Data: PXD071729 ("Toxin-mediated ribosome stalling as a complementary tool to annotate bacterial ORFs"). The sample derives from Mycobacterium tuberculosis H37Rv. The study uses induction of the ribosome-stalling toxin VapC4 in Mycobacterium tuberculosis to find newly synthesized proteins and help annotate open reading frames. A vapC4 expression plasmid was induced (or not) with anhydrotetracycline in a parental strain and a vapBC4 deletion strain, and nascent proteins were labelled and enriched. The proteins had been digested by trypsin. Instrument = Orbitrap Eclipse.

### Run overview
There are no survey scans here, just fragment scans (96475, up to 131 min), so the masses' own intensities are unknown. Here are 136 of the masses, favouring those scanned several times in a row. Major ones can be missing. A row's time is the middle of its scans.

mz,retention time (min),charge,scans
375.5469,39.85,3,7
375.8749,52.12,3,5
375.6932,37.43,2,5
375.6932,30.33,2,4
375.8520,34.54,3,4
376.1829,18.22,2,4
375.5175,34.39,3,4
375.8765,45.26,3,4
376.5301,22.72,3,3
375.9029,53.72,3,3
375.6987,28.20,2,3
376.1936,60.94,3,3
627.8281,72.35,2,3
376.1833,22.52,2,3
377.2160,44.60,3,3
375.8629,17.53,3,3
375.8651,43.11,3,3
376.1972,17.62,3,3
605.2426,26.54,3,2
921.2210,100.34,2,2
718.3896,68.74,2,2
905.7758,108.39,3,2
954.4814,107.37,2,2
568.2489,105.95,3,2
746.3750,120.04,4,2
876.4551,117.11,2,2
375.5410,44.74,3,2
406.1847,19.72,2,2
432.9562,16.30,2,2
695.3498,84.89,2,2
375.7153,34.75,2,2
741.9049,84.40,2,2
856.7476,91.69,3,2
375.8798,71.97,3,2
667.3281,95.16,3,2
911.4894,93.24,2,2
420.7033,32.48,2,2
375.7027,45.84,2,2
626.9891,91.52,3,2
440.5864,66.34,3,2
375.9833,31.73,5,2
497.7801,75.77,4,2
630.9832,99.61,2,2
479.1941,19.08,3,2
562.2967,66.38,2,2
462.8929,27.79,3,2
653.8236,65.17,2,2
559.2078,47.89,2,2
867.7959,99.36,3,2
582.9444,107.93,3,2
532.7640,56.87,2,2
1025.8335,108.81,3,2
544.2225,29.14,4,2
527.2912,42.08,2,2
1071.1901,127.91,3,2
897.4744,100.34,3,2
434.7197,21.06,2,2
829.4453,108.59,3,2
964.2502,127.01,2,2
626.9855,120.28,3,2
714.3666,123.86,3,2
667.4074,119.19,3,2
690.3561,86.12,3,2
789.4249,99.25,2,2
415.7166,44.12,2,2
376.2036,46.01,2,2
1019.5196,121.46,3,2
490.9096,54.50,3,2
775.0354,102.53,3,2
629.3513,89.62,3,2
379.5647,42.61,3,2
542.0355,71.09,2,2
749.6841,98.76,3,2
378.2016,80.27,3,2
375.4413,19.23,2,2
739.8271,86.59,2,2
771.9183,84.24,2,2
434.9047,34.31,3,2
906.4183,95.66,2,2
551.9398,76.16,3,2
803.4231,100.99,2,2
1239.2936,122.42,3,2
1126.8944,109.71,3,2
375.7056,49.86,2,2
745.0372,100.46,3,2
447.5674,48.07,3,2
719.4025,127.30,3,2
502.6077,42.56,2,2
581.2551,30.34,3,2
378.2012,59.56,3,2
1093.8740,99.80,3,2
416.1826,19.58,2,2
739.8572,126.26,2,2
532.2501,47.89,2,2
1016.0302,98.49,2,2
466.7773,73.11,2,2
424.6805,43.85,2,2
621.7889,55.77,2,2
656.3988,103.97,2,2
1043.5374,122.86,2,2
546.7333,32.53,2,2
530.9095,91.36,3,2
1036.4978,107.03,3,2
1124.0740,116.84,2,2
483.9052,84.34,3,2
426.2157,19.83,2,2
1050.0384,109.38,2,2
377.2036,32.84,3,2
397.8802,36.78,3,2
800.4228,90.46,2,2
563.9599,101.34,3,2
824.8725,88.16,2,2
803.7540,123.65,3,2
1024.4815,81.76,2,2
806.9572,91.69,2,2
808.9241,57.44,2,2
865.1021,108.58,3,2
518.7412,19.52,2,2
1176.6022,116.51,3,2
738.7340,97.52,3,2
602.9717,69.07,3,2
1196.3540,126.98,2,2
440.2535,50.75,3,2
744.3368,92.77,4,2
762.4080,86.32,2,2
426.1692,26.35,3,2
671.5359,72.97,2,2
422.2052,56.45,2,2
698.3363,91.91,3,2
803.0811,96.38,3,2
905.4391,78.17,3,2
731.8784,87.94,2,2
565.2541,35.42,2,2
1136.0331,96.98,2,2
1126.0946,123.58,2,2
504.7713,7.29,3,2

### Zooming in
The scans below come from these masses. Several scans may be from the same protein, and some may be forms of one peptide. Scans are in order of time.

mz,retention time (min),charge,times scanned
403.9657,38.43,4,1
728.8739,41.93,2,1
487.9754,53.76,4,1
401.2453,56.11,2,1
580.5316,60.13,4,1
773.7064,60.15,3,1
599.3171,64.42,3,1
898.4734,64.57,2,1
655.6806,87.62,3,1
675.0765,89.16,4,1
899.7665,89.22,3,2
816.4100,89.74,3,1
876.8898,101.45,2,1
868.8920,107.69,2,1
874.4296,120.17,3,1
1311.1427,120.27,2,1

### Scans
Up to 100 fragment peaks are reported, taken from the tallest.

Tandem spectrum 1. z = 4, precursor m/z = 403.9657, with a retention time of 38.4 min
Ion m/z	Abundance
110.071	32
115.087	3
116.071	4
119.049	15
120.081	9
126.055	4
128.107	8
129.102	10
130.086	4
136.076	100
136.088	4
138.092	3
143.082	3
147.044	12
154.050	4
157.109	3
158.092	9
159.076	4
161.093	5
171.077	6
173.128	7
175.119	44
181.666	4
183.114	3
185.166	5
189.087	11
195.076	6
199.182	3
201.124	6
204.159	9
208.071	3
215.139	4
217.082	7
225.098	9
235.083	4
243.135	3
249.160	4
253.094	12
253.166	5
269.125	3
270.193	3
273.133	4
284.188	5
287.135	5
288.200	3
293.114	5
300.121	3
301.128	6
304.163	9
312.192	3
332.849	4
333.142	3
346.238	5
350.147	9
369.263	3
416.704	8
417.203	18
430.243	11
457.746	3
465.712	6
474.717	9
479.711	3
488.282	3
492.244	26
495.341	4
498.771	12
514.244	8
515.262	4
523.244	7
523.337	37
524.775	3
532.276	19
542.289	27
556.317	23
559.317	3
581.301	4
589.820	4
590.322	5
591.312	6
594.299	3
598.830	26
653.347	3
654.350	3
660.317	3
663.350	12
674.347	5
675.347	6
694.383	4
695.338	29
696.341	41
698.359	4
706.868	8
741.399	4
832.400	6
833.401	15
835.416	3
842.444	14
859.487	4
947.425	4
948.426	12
Best candidate: VTSELSHTQGELRR
ID confidence: high, 99%
Alternatives: none close
Source protein: Peptide chain release factor 2 (prfB, P9WHG1)
Fragment matches: 110.071 is imm. H; 157.109 is y1-18; 158.092 is y1-17; 173.128 is a2; 175.119 is y1; 183.114 is b2-18; 201.124 is b2; 269.125 is TQG-18 internal; 287.135 is TQG internal; 332.849 is y8^3; 417.203 is b4; 430.243 is y7^2; 492.244 is b9^2; 498.771 is y8^2; 542.289 is y9^2; 556.317 is y4-17; 589.820 is y10-18^2; 590.322 is y10-17^2; 598.830 is y10^2; 654.350 is y11-18^2; 663.350 is y11^2; 698.359 is y12-17^2; 706.868 is y12^2; 741.399 is y6-17; 842.444 is y7-17
Probably mixed in: YPDHYEVER [z=3] - 304.163 is y2; 532.276 is y4; 695.338 is y5; 832.400 is y6; 947.425 is y7

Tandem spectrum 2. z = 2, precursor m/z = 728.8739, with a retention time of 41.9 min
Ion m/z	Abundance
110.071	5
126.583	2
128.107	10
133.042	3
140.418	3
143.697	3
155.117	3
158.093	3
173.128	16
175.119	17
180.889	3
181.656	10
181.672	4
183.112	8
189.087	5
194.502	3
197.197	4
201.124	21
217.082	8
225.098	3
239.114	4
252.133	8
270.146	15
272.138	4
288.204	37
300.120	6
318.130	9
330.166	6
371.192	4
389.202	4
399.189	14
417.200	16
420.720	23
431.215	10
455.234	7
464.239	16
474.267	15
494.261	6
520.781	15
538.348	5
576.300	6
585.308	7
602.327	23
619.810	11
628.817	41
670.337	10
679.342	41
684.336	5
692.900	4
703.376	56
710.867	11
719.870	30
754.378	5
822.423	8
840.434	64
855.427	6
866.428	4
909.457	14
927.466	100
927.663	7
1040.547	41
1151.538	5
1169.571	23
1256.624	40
Relative to scan 1, the neutral mass is about 156.10 Da lighter. The peaks in common include that scan's b2, b4 and y1. Shifted by that mass, divided by the ion's charge: scan 1's y8^2 to 420.720 (y7^2 here), y9^2 to 464.239 (y8^2 here), y10^2 to 520.781 (y9^2 here), y11^2 to 585.308 (y10^2 here), y12^2 to 628.817 (y11^2 here).
Best candidate: VTSELSHTQGELR
ID confidence: high, 99%
Alternatives: none close
Source protein: Peptide chain release factor 2 (prfB, P9WHG1)
Fragment matches: 110.071 is imm. H; 158.093 is y1-17; 173.128 is a2; 175.119 is y1; 183.112 is b2-18; 189.087 is TS internal; 201.124 is b2; 217.082 is SE internal; 225.098 is SH internal; 239.114 is HT internal; 270.146 is b3-18; 288.204 is y2; 300.120 is TSE-18 internal; 318.130 is TSE internal; 330.166 is SEL internal; 389.202 is a4; 399.189 is b4-18; 417.200 is b4; 420.720 is y7^2; 431.215 is TSEL internal; 455.234 is y8-18^2; 464.239 is y8^2; 474.267 is y4; 520.781 is y9^2; 576.300 is y10-18^2; 585.308 is y10^2; 602.327 is y5; 619.810 is y11-18^2; 628.817 is y11^2; 670.337 is y12-18^2; 679.342 is y12^2; 703.376 is y6; 719.870 is parent-18^2; 754.378 is b7; 822.423 is y7-18; 840.434 is y7; 855.427 is b8; 909.457 is y8-18; 927.466 is y8; 1040.547 is y9; 1151.538 is b11-18; 1256.624 is y11

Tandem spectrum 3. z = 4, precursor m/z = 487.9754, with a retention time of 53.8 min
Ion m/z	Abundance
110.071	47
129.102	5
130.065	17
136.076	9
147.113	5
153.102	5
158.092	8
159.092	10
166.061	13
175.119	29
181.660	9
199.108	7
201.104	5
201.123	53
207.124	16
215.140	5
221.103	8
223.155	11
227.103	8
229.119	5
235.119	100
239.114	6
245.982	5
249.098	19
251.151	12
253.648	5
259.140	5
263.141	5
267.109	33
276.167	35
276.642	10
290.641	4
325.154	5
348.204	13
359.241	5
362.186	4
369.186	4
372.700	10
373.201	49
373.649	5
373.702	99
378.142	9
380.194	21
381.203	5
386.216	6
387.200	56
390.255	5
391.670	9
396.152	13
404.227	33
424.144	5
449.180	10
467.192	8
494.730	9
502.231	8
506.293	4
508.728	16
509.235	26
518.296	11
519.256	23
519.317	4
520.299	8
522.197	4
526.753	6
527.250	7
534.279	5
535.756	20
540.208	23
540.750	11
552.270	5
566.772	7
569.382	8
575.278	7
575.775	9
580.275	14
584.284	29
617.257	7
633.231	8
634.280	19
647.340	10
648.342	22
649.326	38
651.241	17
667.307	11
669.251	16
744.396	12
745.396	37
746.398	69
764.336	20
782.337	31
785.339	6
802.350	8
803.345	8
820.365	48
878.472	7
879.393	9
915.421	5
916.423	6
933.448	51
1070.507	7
Best candidate: LEHEASDPHLWDDQTR
ID confidence: high, 99%
Alternatives: none close
Source protein: Peptide chain release factor 2 (prfB, P9WHG1)
Fragment matches: 110.071 is imm. H; 158.092 is y1-17; 159.092 is imm. W; 175.119 is y1; 207.124 is PH-28 internal; 215.140 is a2; 223.155 is HL-28 internal; 235.119 is PH internal; 239.114 is EH-28 internal; 249.098 is EH-18 internal; 251.151 is HL internal; 259.140 is y2-17; 267.109 is EH internal; 276.167 is y2; 290.641 is b5^2; 325.154 is b6-18^2; 348.204 is PHL internal; 362.186 is b3-18; 378.142 is EHE-18 internal; 380.194 is b3; 386.216 is y3-18; 387.200 is y3-17; 391.670 is b7^2; 396.152 is EHE internal; 404.227 is y3; 467.192 is EHEA internal; 502.231 is y4-17; 508.728 is b9^2; 509.235 is b4; 519.256 is y4; 526.753 is y8-18^2; 527.250 is y8-17^2; 535.756 is y8^2; 575.278 is y9-18^2; 575.775 is y9-17^2; 580.275 is b5; 584.284 is y9^2; 617.257 is y5-17; 634.280 is y5; 667.307 is b6; 764.336 is b13-18^2; 782.337 is b7; 802.350 is y6-18; 803.345 is y6-17; 820.365 is y6; 879.393 is b8; 916.423 is y7-17; 933.448 is y7; 1070.507 is y8

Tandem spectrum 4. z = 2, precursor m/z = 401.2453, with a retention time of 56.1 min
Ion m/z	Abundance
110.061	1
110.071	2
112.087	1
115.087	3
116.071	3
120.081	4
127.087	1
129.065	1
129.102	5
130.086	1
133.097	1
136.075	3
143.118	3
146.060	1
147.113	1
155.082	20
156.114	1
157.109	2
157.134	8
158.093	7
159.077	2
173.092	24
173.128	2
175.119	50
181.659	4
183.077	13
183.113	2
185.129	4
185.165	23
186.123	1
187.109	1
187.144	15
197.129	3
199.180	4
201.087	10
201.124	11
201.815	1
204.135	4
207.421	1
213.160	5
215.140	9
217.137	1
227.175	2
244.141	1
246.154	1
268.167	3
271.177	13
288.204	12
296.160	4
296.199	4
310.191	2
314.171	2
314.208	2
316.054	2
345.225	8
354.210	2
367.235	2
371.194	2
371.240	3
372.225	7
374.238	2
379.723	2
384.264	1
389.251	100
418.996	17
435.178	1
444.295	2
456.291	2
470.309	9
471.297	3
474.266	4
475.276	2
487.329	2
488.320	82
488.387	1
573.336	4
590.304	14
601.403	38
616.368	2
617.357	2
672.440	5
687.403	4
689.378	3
Best candidate: EALVTIR
ID confidence: high, 99%
Alternatives: none close
Source protein: Peptide chain release factor 2 (prfB, P9WHG1)
Fragment matches: 112.087 is imm. R-17; 157.109 is y1-18; 157.134 is AL-28 internal; 158.093 is y1-17; 173.092 is a2; 173.128 is VT-28 internal; 175.119 is y1; 183.077 is b2-18; 183.113 is VT-18 internal; 185.129 is AL internal; 185.165 is LV-28 internal; 187.144 is TI-28 internal; 197.129 is TI-18 internal; 201.087 is b2; 201.124 is VT internal; 213.160 is LV internal; 215.140 is TI internal; 271.177 is y2-17; 288.204 is y2; 296.160 is b3-18; 296.199 is LVT-18 internal; 314.171 is b3; 314.208 is LVT internal; 371.240 is y3-18; 372.225 is y3-17; 389.251 is y3; 470.309 is y4-18; 471.297 is y4-17; 488.320 is y4; 601.403 is y5; 672.440 is y6

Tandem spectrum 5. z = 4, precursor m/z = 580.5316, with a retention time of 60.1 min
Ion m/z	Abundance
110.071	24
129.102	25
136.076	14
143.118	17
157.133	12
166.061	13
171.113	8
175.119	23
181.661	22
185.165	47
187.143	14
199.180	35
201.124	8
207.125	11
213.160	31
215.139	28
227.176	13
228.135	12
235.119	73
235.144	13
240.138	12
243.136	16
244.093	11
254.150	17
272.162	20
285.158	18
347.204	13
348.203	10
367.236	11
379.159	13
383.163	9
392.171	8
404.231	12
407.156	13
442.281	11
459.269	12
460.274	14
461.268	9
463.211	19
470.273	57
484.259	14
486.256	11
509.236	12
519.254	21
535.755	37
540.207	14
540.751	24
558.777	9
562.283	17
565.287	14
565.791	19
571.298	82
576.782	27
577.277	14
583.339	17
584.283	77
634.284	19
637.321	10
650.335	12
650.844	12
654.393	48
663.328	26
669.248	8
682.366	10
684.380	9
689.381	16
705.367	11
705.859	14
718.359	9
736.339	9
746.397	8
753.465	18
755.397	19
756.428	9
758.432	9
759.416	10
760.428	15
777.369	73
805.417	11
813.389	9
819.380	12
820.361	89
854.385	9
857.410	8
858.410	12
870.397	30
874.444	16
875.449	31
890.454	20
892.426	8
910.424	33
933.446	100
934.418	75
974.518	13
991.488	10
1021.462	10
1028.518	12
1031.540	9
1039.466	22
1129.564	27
Compared with scan 3, the neutral mass is about 370.22 Da heavier. Recurring here: that scan's y1, y3, y4, y5, y6, y7, y8^2 and y9^2. Shifted by that mass, divided by the ion's charge: scan 3's b7^2 to 576.782 (b10^2 here).
Best candidate: IEKLEHEASDPHLWDDQTR
ID confidence: high, 99%
Alternatives: none close
Source protein: Peptide chain release factor 2 (prfB, P9WHG1)
Fragment matches: 110.071 is imm. H; 175.119 is y1; 215.139 is a2; 243.136 is b2; 348.203 is PHL internal; 404.231 is y3; 509.236 is LEHE internal; 519.254 is y4; 535.755 is y8^2; 576.782 is b10^2; 584.283 is y9^2; 634.284 is y5; 820.361 is y6; 892.426 is b15-17^2; 933.446 is y7
Probably mixed in: GITINTVAC(cam)GR [z=2] - 171.113 is b2; 272.162 is b3; 392.171 is y3; 463.211 is y4; 562.283 is y5; 663.328 is y6; 777.369 is y7; 890.454 is y8

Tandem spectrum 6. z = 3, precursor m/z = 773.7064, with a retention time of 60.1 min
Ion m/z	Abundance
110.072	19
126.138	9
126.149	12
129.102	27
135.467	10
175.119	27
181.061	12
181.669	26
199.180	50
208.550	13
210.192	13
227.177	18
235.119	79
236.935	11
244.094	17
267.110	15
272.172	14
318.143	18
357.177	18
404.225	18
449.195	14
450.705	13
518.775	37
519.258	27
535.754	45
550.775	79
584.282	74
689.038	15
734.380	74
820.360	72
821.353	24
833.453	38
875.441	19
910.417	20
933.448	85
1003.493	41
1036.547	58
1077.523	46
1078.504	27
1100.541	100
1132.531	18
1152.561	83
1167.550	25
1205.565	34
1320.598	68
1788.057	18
Same neutral mass as scan 5, at another charge and at about the same time. Shared peaks include that scan's y1, y3, y4, y6, y7, y8^2 and y9^2.
Best candidate: IEKLEHEASDPHLWDDQTR
ID confidence: fairly high, 90%
Alternatives: none close
Source protein: Peptide chain release factor 2 (prfB, P9WHG1)
Fragment matches: 110.072 is imm. H; 175.119 is y1; 404.225 is y3; 519.258 is y4; 535.754 is y8^2; 584.282 is y9^2; 820.360 is y6; 933.448 is y7; 1152.561 is b10; 1167.550 is y9

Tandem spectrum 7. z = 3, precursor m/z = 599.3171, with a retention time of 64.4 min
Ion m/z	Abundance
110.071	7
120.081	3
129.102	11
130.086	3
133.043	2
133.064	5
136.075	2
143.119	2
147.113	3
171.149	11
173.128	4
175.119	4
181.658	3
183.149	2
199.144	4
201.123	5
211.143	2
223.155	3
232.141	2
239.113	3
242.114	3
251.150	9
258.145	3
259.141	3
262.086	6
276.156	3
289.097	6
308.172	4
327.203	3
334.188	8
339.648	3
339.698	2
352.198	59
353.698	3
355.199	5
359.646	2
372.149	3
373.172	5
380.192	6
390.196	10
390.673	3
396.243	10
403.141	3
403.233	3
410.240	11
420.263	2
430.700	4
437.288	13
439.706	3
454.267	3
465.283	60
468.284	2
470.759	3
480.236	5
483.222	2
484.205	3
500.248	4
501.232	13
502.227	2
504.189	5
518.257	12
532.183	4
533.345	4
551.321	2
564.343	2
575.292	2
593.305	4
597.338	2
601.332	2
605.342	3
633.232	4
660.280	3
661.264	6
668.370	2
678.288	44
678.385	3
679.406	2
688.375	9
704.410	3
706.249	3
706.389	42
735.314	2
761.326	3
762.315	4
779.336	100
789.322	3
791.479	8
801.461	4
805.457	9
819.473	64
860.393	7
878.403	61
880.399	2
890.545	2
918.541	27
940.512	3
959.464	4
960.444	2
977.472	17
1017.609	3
Best candidate: LTHIPSGIVVTC(cam)QNEK
ID confidence: high, 99%
Alternatives: none close
Source protein: Peptide chain release factor 2 (prfB, P9WHG1)
Fragment matches: 110.071 is imm. H; 129.102 is y1-18; 130.086 is y1-17; 133.043 is imm. C(cam); 147.113 is y1; 171.149 is VV-28 internal; 173.128 is VT-28 internal; 183.149 is IP-28 internal; 199.144 is VV internal; 201.123 is VT internal; 211.143 is IP internal; 223.155 is HI-28 internal; 239.113 is TH internal; 242.114 is PSG internal; 251.150 is HI internal; 258.145 is y2-18; 262.086 is TC(cam) internal; 276.156 is y2; 289.097 is C(cam)Q internal; 334.188 is b3-18; 339.648 is y5^2; 352.198 is b3; 353.698 is b7^2; 355.199 is IPSG internal; 372.149 is QNE internal; 373.172 is y3-17; 390.196 is y3; 403.141 is C(cam)QN internal; 410.240 is b8^2; 430.700 is y7-18^2; 437.288 is a4; 439.706 is y7^2; 454.267 is PSGIV internal; 465.283 is b4; 480.236 is y8-18^2; 500.248 is y4-18; 501.232 is y4-17; 504.189 is TC(cam)QN internal; 518.257 is y4; 532.183 is C(cam)QNE internal; 660.280 is y5-18; 661.264 is y5-17; 678.288 is y5; 688.375 is b7-18; 706.389 is b7; 761.326 is y6-18; 762.315 is y6-17; 779.336 is y6; 791.479 is a8; 801.461 is b8-18; 819.473 is b8; 860.393 is y7-18; 878.403 is y7; 890.545 is a9; 918.541 is b9; 959.464 is y8-18; 960.444 is y8-17; 977.472 is y8; 1017.609 is b10

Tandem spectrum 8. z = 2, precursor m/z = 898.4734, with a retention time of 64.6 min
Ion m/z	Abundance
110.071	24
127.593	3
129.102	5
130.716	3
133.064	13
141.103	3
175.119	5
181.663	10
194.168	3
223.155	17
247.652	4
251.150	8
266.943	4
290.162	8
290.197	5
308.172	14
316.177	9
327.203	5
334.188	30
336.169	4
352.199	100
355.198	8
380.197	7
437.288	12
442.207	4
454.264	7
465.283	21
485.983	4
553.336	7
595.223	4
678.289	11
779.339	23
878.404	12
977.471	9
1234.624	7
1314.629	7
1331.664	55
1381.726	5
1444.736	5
The same neutral mass as scan 7, at another charge and at about the same time. The peaks in common include that scan's b3, b4, y5, y6, y7 and y8.
Best candidate: LTHIPSGIVVTC(cam)QNEK
ID confidence: fairly high, 90%
Alternatives: none close
Source protein: Peptide chain release factor 2 (prfB, P9WHG1)
Fragment matches: 110.071 is imm. H; 129.102 is y1-18; 223.155 is HI-28 internal; 251.150 is HI internal; 334.188 is b3-18; 352.199 is b3; 355.198 is IPSG internal; 437.288 is a4; 454.264 is PSGIV internal; 465.283 is b4; 553.336 is PSGIVV internal; 678.289 is y5; 779.339 is y6; 878.404 is y7; 977.471 is y8; 1314.629 is y12-17; 1331.664 is y12

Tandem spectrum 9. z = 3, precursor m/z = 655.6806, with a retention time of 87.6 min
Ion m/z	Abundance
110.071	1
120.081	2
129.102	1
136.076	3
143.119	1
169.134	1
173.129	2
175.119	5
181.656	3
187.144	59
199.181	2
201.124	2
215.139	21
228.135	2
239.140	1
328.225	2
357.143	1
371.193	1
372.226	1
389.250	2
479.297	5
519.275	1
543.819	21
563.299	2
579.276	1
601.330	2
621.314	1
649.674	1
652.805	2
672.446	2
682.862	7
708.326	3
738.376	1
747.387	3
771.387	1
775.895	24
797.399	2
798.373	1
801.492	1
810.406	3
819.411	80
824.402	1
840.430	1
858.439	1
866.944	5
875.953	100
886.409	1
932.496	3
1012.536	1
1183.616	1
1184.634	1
Relative to scan 4, this peptide measures about 1163.54 Da heavier. The peaks in common include scan 4's y1, y3 and y6.
Best candidate: TLLSGEYDEREALVTIR
ID confidence: high, 99%
Alternatives: none close
Source protein: Peptide chain release factor 2 (prfB, P9WHG1)
Fragment matches: 136.076 is imm. Y; 173.129 is LS-28 internal; 175.119 is y1; 187.144 is a2; 201.124 is LS internal; 215.139 is b2; 328.225 is b3; 372.226 is y3-17; 389.250 is y3; 479.297 is y8^2; 543.819 is y9^2; 649.674 is parent-18^3; 672.446 is y6; 682.862 is y11^2; 738.376 is y12-18^2; 747.387 is y12^2; 775.895 is y13^2; 801.492 is y7; 810.406 is y14-18^2; 819.411 is y14^2; 866.944 is y15-18^2; 875.953 is y15^2; 932.496 is y16^2; 1184.634 is y10-17

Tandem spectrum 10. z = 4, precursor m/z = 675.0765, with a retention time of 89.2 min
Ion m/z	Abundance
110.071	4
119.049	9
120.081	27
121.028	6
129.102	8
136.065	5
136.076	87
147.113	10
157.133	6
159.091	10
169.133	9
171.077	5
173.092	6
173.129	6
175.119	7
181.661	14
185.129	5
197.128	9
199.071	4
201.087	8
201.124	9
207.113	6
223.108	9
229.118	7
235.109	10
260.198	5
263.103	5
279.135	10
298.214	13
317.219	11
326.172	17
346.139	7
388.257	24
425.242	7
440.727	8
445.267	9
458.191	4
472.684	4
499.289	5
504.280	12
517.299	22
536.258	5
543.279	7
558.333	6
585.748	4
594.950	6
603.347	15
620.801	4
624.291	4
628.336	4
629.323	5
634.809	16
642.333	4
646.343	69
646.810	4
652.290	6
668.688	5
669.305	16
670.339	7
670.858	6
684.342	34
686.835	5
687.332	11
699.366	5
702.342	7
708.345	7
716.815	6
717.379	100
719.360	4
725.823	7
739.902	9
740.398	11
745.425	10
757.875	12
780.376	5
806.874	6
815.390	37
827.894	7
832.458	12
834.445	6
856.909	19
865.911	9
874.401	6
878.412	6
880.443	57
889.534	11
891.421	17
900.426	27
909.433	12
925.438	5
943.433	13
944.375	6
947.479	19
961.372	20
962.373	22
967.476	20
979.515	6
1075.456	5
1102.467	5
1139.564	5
Best candidate: WAEQHKYPVEVFDTSYAEEAGIK
ID confidence: high, 99%
Alternatives: none close
Source protein: Peptide chain release factor 2 (prfB, P9WHG1)
Fragment matches: 110.071 is imm. H; 120.081 is imm. F; 129.102 is y1-18; 136.076 is imm. Y; 147.113 is y1; 159.091 is imm. W; 169.133 is PV-28 internal; 173.092 is AE-28 internal; 197.128 is PV internal; 201.087 is AE internal; 201.124 is VE-28 internal; 207.113 is YA-28 internal; 229.118 is VE internal; 235.109 is YA internal; 260.198 is y2; 263.103 is FD internal; 317.219 is y3; 326.172 is PVE internal; 388.257 is y4; 425.242 is PVEV internal; 440.727 is y8^2; 499.289 is y5-18; 517.299 is y5; 624.291 is a5; 628.336 is y6-18; 634.809 is b10^2; 646.343 is y6; 652.290 is b5; 684.342 is b11^2; 687.332 is PVEVFD internal; 699.366 is y7-18; 717.379 is y7; 757.875 is b12^2; 780.376 is b6; 806.874 is b13-17^2; 815.390 is b13^2; 856.909 is b14-18^2; 865.911 is b14^2; 880.443 is y8; 900.426 is b15-18^2; 909.433 is b15^2; 925.438 is b7-18; 967.476 is y9; 1139.564 is b9

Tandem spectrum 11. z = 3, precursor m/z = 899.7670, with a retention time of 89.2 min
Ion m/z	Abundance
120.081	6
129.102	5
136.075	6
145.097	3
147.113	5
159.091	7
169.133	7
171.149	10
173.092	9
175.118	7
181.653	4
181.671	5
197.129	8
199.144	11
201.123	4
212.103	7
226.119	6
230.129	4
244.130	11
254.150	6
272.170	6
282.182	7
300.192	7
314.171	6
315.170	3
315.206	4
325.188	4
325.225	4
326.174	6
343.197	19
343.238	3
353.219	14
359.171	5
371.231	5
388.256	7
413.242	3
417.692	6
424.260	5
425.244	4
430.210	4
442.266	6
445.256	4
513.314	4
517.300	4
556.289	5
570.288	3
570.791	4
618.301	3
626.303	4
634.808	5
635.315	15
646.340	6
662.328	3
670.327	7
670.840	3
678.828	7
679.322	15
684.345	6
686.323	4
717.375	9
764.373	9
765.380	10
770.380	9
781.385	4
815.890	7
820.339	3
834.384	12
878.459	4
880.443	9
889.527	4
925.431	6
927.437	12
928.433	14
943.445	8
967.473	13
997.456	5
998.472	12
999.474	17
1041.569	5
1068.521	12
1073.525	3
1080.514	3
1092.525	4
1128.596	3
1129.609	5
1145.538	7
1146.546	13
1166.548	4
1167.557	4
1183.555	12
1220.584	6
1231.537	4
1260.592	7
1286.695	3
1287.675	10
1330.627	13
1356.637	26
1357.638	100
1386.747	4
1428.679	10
Same neutral mass as scan 10, at another charge and at about the same time. The peaks in common include that scan's b11^2, y1, y4, y5, y6, y7, y8 and y9.
Best candidate: WAEQHKYPVEVFDTSYAEEAGIK
ID confidence: high, 99%
Alternatives: none close
Source protein: Peptide chain release factor 2 (prfB, P9WHG1)
Fragment matches: 120.081 is imm. F; 129.102 is y1-18; 136.075 is imm. Y; 147.113 is y1; 159.091 is imm. W; 230.129 is a2; 300.192 is y3-17; 326.174 is PVE internal; 359.171 is a3; 371.231 is y4-17; 388.256 is y4; 517.300 is y5; 570.288 is b9^2; 570.791 is b9^2 isotope; 626.303 is b10-17^2; 634.808 is b10^2; 646.340 is y6; 684.345 is b11^2; 717.375 is y7; 880.443 is y8; 925.431 is b7-18; 943.445 is b7; 967.473 is y9; 1068.521 is y10; 1183.555 is y11; 1220.584 is y21^2; 1330.627 is y12

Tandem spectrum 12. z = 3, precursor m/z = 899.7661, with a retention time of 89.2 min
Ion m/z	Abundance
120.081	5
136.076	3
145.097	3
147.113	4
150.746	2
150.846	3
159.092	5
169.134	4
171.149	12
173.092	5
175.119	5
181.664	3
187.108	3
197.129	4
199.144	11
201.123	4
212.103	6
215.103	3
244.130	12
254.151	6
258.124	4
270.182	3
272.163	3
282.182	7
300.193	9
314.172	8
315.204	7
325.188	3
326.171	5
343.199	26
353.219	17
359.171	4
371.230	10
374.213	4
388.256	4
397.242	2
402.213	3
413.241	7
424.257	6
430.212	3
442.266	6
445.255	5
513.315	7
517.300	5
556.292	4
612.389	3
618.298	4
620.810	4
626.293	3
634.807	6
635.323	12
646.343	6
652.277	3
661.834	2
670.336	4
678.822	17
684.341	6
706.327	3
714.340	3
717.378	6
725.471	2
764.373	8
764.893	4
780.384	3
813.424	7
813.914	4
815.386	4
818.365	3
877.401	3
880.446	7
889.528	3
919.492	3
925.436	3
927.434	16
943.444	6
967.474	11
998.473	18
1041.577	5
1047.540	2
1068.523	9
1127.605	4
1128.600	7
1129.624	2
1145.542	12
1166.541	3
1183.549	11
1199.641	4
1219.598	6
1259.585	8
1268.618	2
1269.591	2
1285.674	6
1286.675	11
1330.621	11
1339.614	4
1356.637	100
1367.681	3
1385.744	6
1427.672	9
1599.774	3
Same neutral mass as scan 10, at another charge and at about the same time. Shared peaks include scan 10's b13^2, y1, y4, y5, y6, y7, y8 and y9.
Best candidate: WAEQHKYPVEVFDTSYAEEAGIK
ID confidence: high, 99%
Alternatives: none close
Source protein: Peptide chain release factor 2 (prfB, P9WHG1)
Fragment matches: 120.081 is imm. F; 136.076 is imm. Y; 147.113 is y1; 159.092 is imm. W; 258.124 is b2; 300.193 is y3-17; 326.171 is PVE internal; 359.171 is a3; 371.230 is y4-17; 388.256 is y4; 517.300 is y5; 626.293 is b10-17^2; 634.807 is b10^2; 646.343 is y6; 652.277 is b5; 684.341 is b11^2; 717.378 is y7; 780.384 is b6; 815.386 is b13^2; 880.446 is y8; 925.436 is b7-18; 943.444 is b7; 967.474 is y9; 1068.523 is y10; 1183.549 is y11; 1268.618 is b10; 1330.621 is y12; 1367.681 is b11
Probably mixed in: DVVVVSASGEEIVGPIAR [z=2] - 175.119 is y1; 215.103 is b2; 314.172 is b3; 413.241 is b4; 513.315 is y5; 725.471 is y7; 1127.605 is y11; 1285.674 is y13

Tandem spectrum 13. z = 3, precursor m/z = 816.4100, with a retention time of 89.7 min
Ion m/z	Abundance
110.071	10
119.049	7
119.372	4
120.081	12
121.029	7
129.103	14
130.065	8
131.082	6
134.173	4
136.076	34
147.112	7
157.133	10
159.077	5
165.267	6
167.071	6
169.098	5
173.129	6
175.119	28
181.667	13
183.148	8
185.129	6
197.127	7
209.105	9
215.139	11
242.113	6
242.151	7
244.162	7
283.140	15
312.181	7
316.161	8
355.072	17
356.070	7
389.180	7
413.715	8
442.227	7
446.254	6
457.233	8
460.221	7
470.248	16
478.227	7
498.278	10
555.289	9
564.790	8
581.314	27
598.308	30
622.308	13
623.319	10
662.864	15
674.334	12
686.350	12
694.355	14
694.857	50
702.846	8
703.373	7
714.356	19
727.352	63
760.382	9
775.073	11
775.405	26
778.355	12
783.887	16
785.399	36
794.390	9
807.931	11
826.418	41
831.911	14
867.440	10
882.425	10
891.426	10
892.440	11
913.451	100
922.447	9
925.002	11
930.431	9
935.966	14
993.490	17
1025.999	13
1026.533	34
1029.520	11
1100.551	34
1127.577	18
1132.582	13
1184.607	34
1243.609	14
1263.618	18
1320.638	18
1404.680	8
Best candidate: SATFAVHAPFAYGTLSVEQGTHR
ID confidence: high, 99%
Alternatives: none close
Source protein: Peptide chain release factor 2 (prfB, P9WHG1)
Fragment matches: 110.071 is imm. H; 120.081 is imm. F; 131.082 is a2; 136.076 is imm. Y; 159.077 is b2; 169.098 is AP internal; 175.119 is y1; 197.127 is TL-18 internal; 209.105 is HA internal; 215.139 is TL internal; 242.113 is b3-18; 312.181 is y2; 389.180 is b4-18; 413.715 is y7^2; 457.233 is y8^2; 460.221 is b5-18; 470.248 is y4; 478.227 is b5; 555.289 is y10-18^2; 598.308 is y5; 674.334 is y12^2; 714.356 is b7; 727.352 is y6; 785.399 is b8; 826.418 is y7; 831.911 is y15^2; 867.440 is y16^2; 913.451 is y8; 935.966 is y17^2; 1026.533 is y9; 1029.520 is b10; 1100.551 is b11; 1127.577 is y10; 1184.607 is y11; 1263.618 is b12; 1320.638 is b13

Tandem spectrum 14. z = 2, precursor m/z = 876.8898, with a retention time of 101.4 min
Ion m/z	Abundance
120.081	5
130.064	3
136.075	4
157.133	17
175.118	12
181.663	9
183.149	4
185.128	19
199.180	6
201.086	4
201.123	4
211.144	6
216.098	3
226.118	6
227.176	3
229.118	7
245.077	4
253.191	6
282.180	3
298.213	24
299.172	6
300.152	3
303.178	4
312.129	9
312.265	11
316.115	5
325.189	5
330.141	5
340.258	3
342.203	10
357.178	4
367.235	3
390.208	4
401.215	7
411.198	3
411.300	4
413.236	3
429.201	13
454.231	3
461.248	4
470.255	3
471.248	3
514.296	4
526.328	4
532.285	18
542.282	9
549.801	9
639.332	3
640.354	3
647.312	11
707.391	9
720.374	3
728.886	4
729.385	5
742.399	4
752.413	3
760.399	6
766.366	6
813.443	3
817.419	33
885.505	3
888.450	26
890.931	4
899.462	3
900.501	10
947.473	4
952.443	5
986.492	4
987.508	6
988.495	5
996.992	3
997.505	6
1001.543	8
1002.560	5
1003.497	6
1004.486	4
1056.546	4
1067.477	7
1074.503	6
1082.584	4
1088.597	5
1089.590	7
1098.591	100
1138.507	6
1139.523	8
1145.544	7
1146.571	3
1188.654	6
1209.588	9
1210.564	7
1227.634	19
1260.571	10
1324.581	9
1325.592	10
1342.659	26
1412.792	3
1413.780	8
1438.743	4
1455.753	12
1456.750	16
Best candidate: SGAGGVDAADWAEM(ox)LMR
ID confidence: low, 55%
Alternatives: SGAGGVDAADWAEMLM(ox)R, very low, 35%
The site of the modification is ambiguous.
Source protein: Peptide chain release factor 2 (prfB, P9WHG1)
Fragment matches (top candidate): 175.118 is y1; 216.098 is b3; 312.129 is b5-18; 330.141 is b5; 401.215 is a6; 411.198 is b6-18; 429.201 is b6; 766.366 is y6; 952.443 is y7; 1067.477 is y8; 1074.503 is y9-64; 1138.507 is y9; 1145.544 is y10-64; 1260.571 is y11-64; 1324.581 is y11; 1325.592 is y11 isotope
Probably mixed in: ALILDEPLAGLDAASQR [z=2] - 185.128 is b2; 298.213 is b3; 303.178 is y2; 390.208 is y3; 411.300 is b4; 461.248 is y4; 526.328 is b5; 532.285 is y5; 647.312 is y6; 760.399 is y7; 817.419 is y8; 1001.543 is y10; 1098.591 is y11; 1227.634 is y12; 1342.659 is y13; 1455.753 is y14

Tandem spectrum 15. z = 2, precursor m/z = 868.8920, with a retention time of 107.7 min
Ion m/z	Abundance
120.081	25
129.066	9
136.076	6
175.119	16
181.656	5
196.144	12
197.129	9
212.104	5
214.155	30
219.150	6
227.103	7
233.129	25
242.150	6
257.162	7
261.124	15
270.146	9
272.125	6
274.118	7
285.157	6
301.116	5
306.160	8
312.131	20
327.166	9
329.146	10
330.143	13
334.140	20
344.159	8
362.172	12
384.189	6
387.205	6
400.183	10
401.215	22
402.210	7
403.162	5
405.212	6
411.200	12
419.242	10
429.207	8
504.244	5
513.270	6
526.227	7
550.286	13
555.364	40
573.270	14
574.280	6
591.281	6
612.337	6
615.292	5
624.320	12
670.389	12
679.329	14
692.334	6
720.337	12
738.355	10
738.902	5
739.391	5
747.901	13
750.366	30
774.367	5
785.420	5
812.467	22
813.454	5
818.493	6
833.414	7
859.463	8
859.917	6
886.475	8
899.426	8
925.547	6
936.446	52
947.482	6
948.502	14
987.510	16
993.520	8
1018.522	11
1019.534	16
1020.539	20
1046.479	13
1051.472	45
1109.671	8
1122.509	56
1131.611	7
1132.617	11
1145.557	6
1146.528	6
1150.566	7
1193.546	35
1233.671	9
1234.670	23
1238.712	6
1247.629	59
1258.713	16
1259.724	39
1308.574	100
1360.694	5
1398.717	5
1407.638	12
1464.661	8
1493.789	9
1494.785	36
Best candidate: SGAGGVDAADWAEMLMR
ID confidence: high, 99%
Alternatives: none close
Source protein: Peptide chain release factor 2 (prfB, P9WHG1)
Fragment matches: 175.119 is y1; 272.125 is GVD internal; 285.157 is AGGV internal; 306.160 is y2; 312.131 is b5-18; 329.146 is GGVD internal; 330.143 is b5; 401.215 is a6; 411.200 is b6-18; 419.242 is y3; 429.207 is b6; 526.227 is b7-18; 550.286 is y4; 679.329 is y5; 750.366 is y6; 936.446 is y7; 1051.472 is y8; 1122.509 is y9; 1193.546 is y10; 1308.574 is y11; 1407.638 is y12; 1464.661 is y13

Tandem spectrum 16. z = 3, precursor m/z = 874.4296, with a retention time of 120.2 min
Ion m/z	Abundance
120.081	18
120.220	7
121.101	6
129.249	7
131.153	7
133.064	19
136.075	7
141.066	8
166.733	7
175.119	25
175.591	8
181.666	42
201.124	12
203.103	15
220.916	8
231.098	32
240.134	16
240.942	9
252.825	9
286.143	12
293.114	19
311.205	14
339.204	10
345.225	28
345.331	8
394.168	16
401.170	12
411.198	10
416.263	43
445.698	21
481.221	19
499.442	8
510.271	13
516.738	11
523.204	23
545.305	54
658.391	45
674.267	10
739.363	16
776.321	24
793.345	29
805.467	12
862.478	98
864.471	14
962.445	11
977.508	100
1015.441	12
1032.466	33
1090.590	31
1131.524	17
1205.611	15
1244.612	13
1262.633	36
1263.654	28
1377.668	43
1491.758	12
Best candidate: TEYEVGNPAAVLDGDLDGFLEAGIR
ID confidence: high, 99%
Alternatives: none close
Source protein: Peptide chain release factor 2 (prfB, P9WHG1)
Fragment matches: 120.081 is imm. F; 136.075 is imm. Y; 175.119 is y1; 203.103 is a2; 231.098 is b2; 240.134 is PAA internal; 293.114 is EY internal; 339.204 is PAAV internal; 345.225 is y3; 401.170 is LDGD internal; 416.263 is y4; 523.204 is b4; 545.305 is y5; 658.391 is y6; 776.321 is b7-17; 793.345 is b7; 805.467 is y7; 862.478 is y8; 977.508 is y9; 1015.441 is b10-17; 1032.466 is b10; 1090.590 is y10; 1131.524 is b11; 1205.611 is y11; 1244.612 is b12; 1262.633 is y12; 1377.668 is y13

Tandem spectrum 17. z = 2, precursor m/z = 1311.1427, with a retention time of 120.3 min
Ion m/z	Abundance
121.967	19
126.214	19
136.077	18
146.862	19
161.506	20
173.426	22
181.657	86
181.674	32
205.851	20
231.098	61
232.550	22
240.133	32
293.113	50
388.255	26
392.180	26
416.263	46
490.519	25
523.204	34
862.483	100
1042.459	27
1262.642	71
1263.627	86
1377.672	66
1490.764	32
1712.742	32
Same neutral mass as scan 16, in a different charge state and at about the same time. Shared peaks include scan 16's b2, b4, y4, y8, y12 and y13.
Best candidate: TEYEVGNPAAVLDGDLDGFLEAGIR
ID confidence: fairly high, 90%
Alternatives: none close
Source protein: Peptide chain release factor 2 (prfB, P9WHG1)
Fragment matches: 136.077 is imm. Y; 231.098 is b2; 240.133 is PAA internal; 293.113 is EY internal; 392.180 is YEV internal; 416.263 is y4; 523.204 is b4; 862.483 is y8; 1262.642 is y12; 1377.672 is y13; 1490.764 is y14

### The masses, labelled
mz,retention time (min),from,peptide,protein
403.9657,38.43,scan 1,VTSELSHTQGELRR,prfB
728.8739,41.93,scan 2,VTSELSHTQGELR,prfB
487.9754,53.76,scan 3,LEHEASDPHLWDDQTR,prfB
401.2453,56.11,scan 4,EALVTIR,prfB
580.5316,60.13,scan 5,IEKLEHEASDPHLWDDQTR,prfB
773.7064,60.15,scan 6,IEKLEHEASDPHLWDDQTR,prfB
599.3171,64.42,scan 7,LTHIPSGIVVTC(cam)QNEK,prfB
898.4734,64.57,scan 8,LTHIPSGIVVTC(cam)QNEK,prfB
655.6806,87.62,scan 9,TLLSGEYDEREALVTIR,prfB
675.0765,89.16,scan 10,WAEQHKYPVEVFDTSYAEEAGIK,prfB
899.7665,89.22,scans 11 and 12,WAEQHKYPVEVFDTSYAEEAGIK,prfB
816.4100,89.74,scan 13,SATFAVHAPFAYGTLSVEQGTHR,prfB
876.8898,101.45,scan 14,SGAGGVDAADWAEM(ox)LMR (site uncertain),prfB
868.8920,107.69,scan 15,SGAGGVDAADWAEMLMR,prfB
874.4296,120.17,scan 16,TEYEVGNPAAVLDGDLDGFLEAGIR,prfB
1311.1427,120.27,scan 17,TEYEVGNPAAVLDGDLDGFLEAGIR,prfB

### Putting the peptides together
- Scans 1, 2, 3, 4, 5, 6, 7, 8, 9, 10, 11, 12, 13, 14, 15, 16 and 17: 11 peptides of Peptide chain release factor 2 (prfB, P9WHG1). These scans cover residues 32-50, 54-67, 118-151, 156-201, 264-279 and 339-363 of its 371 residues.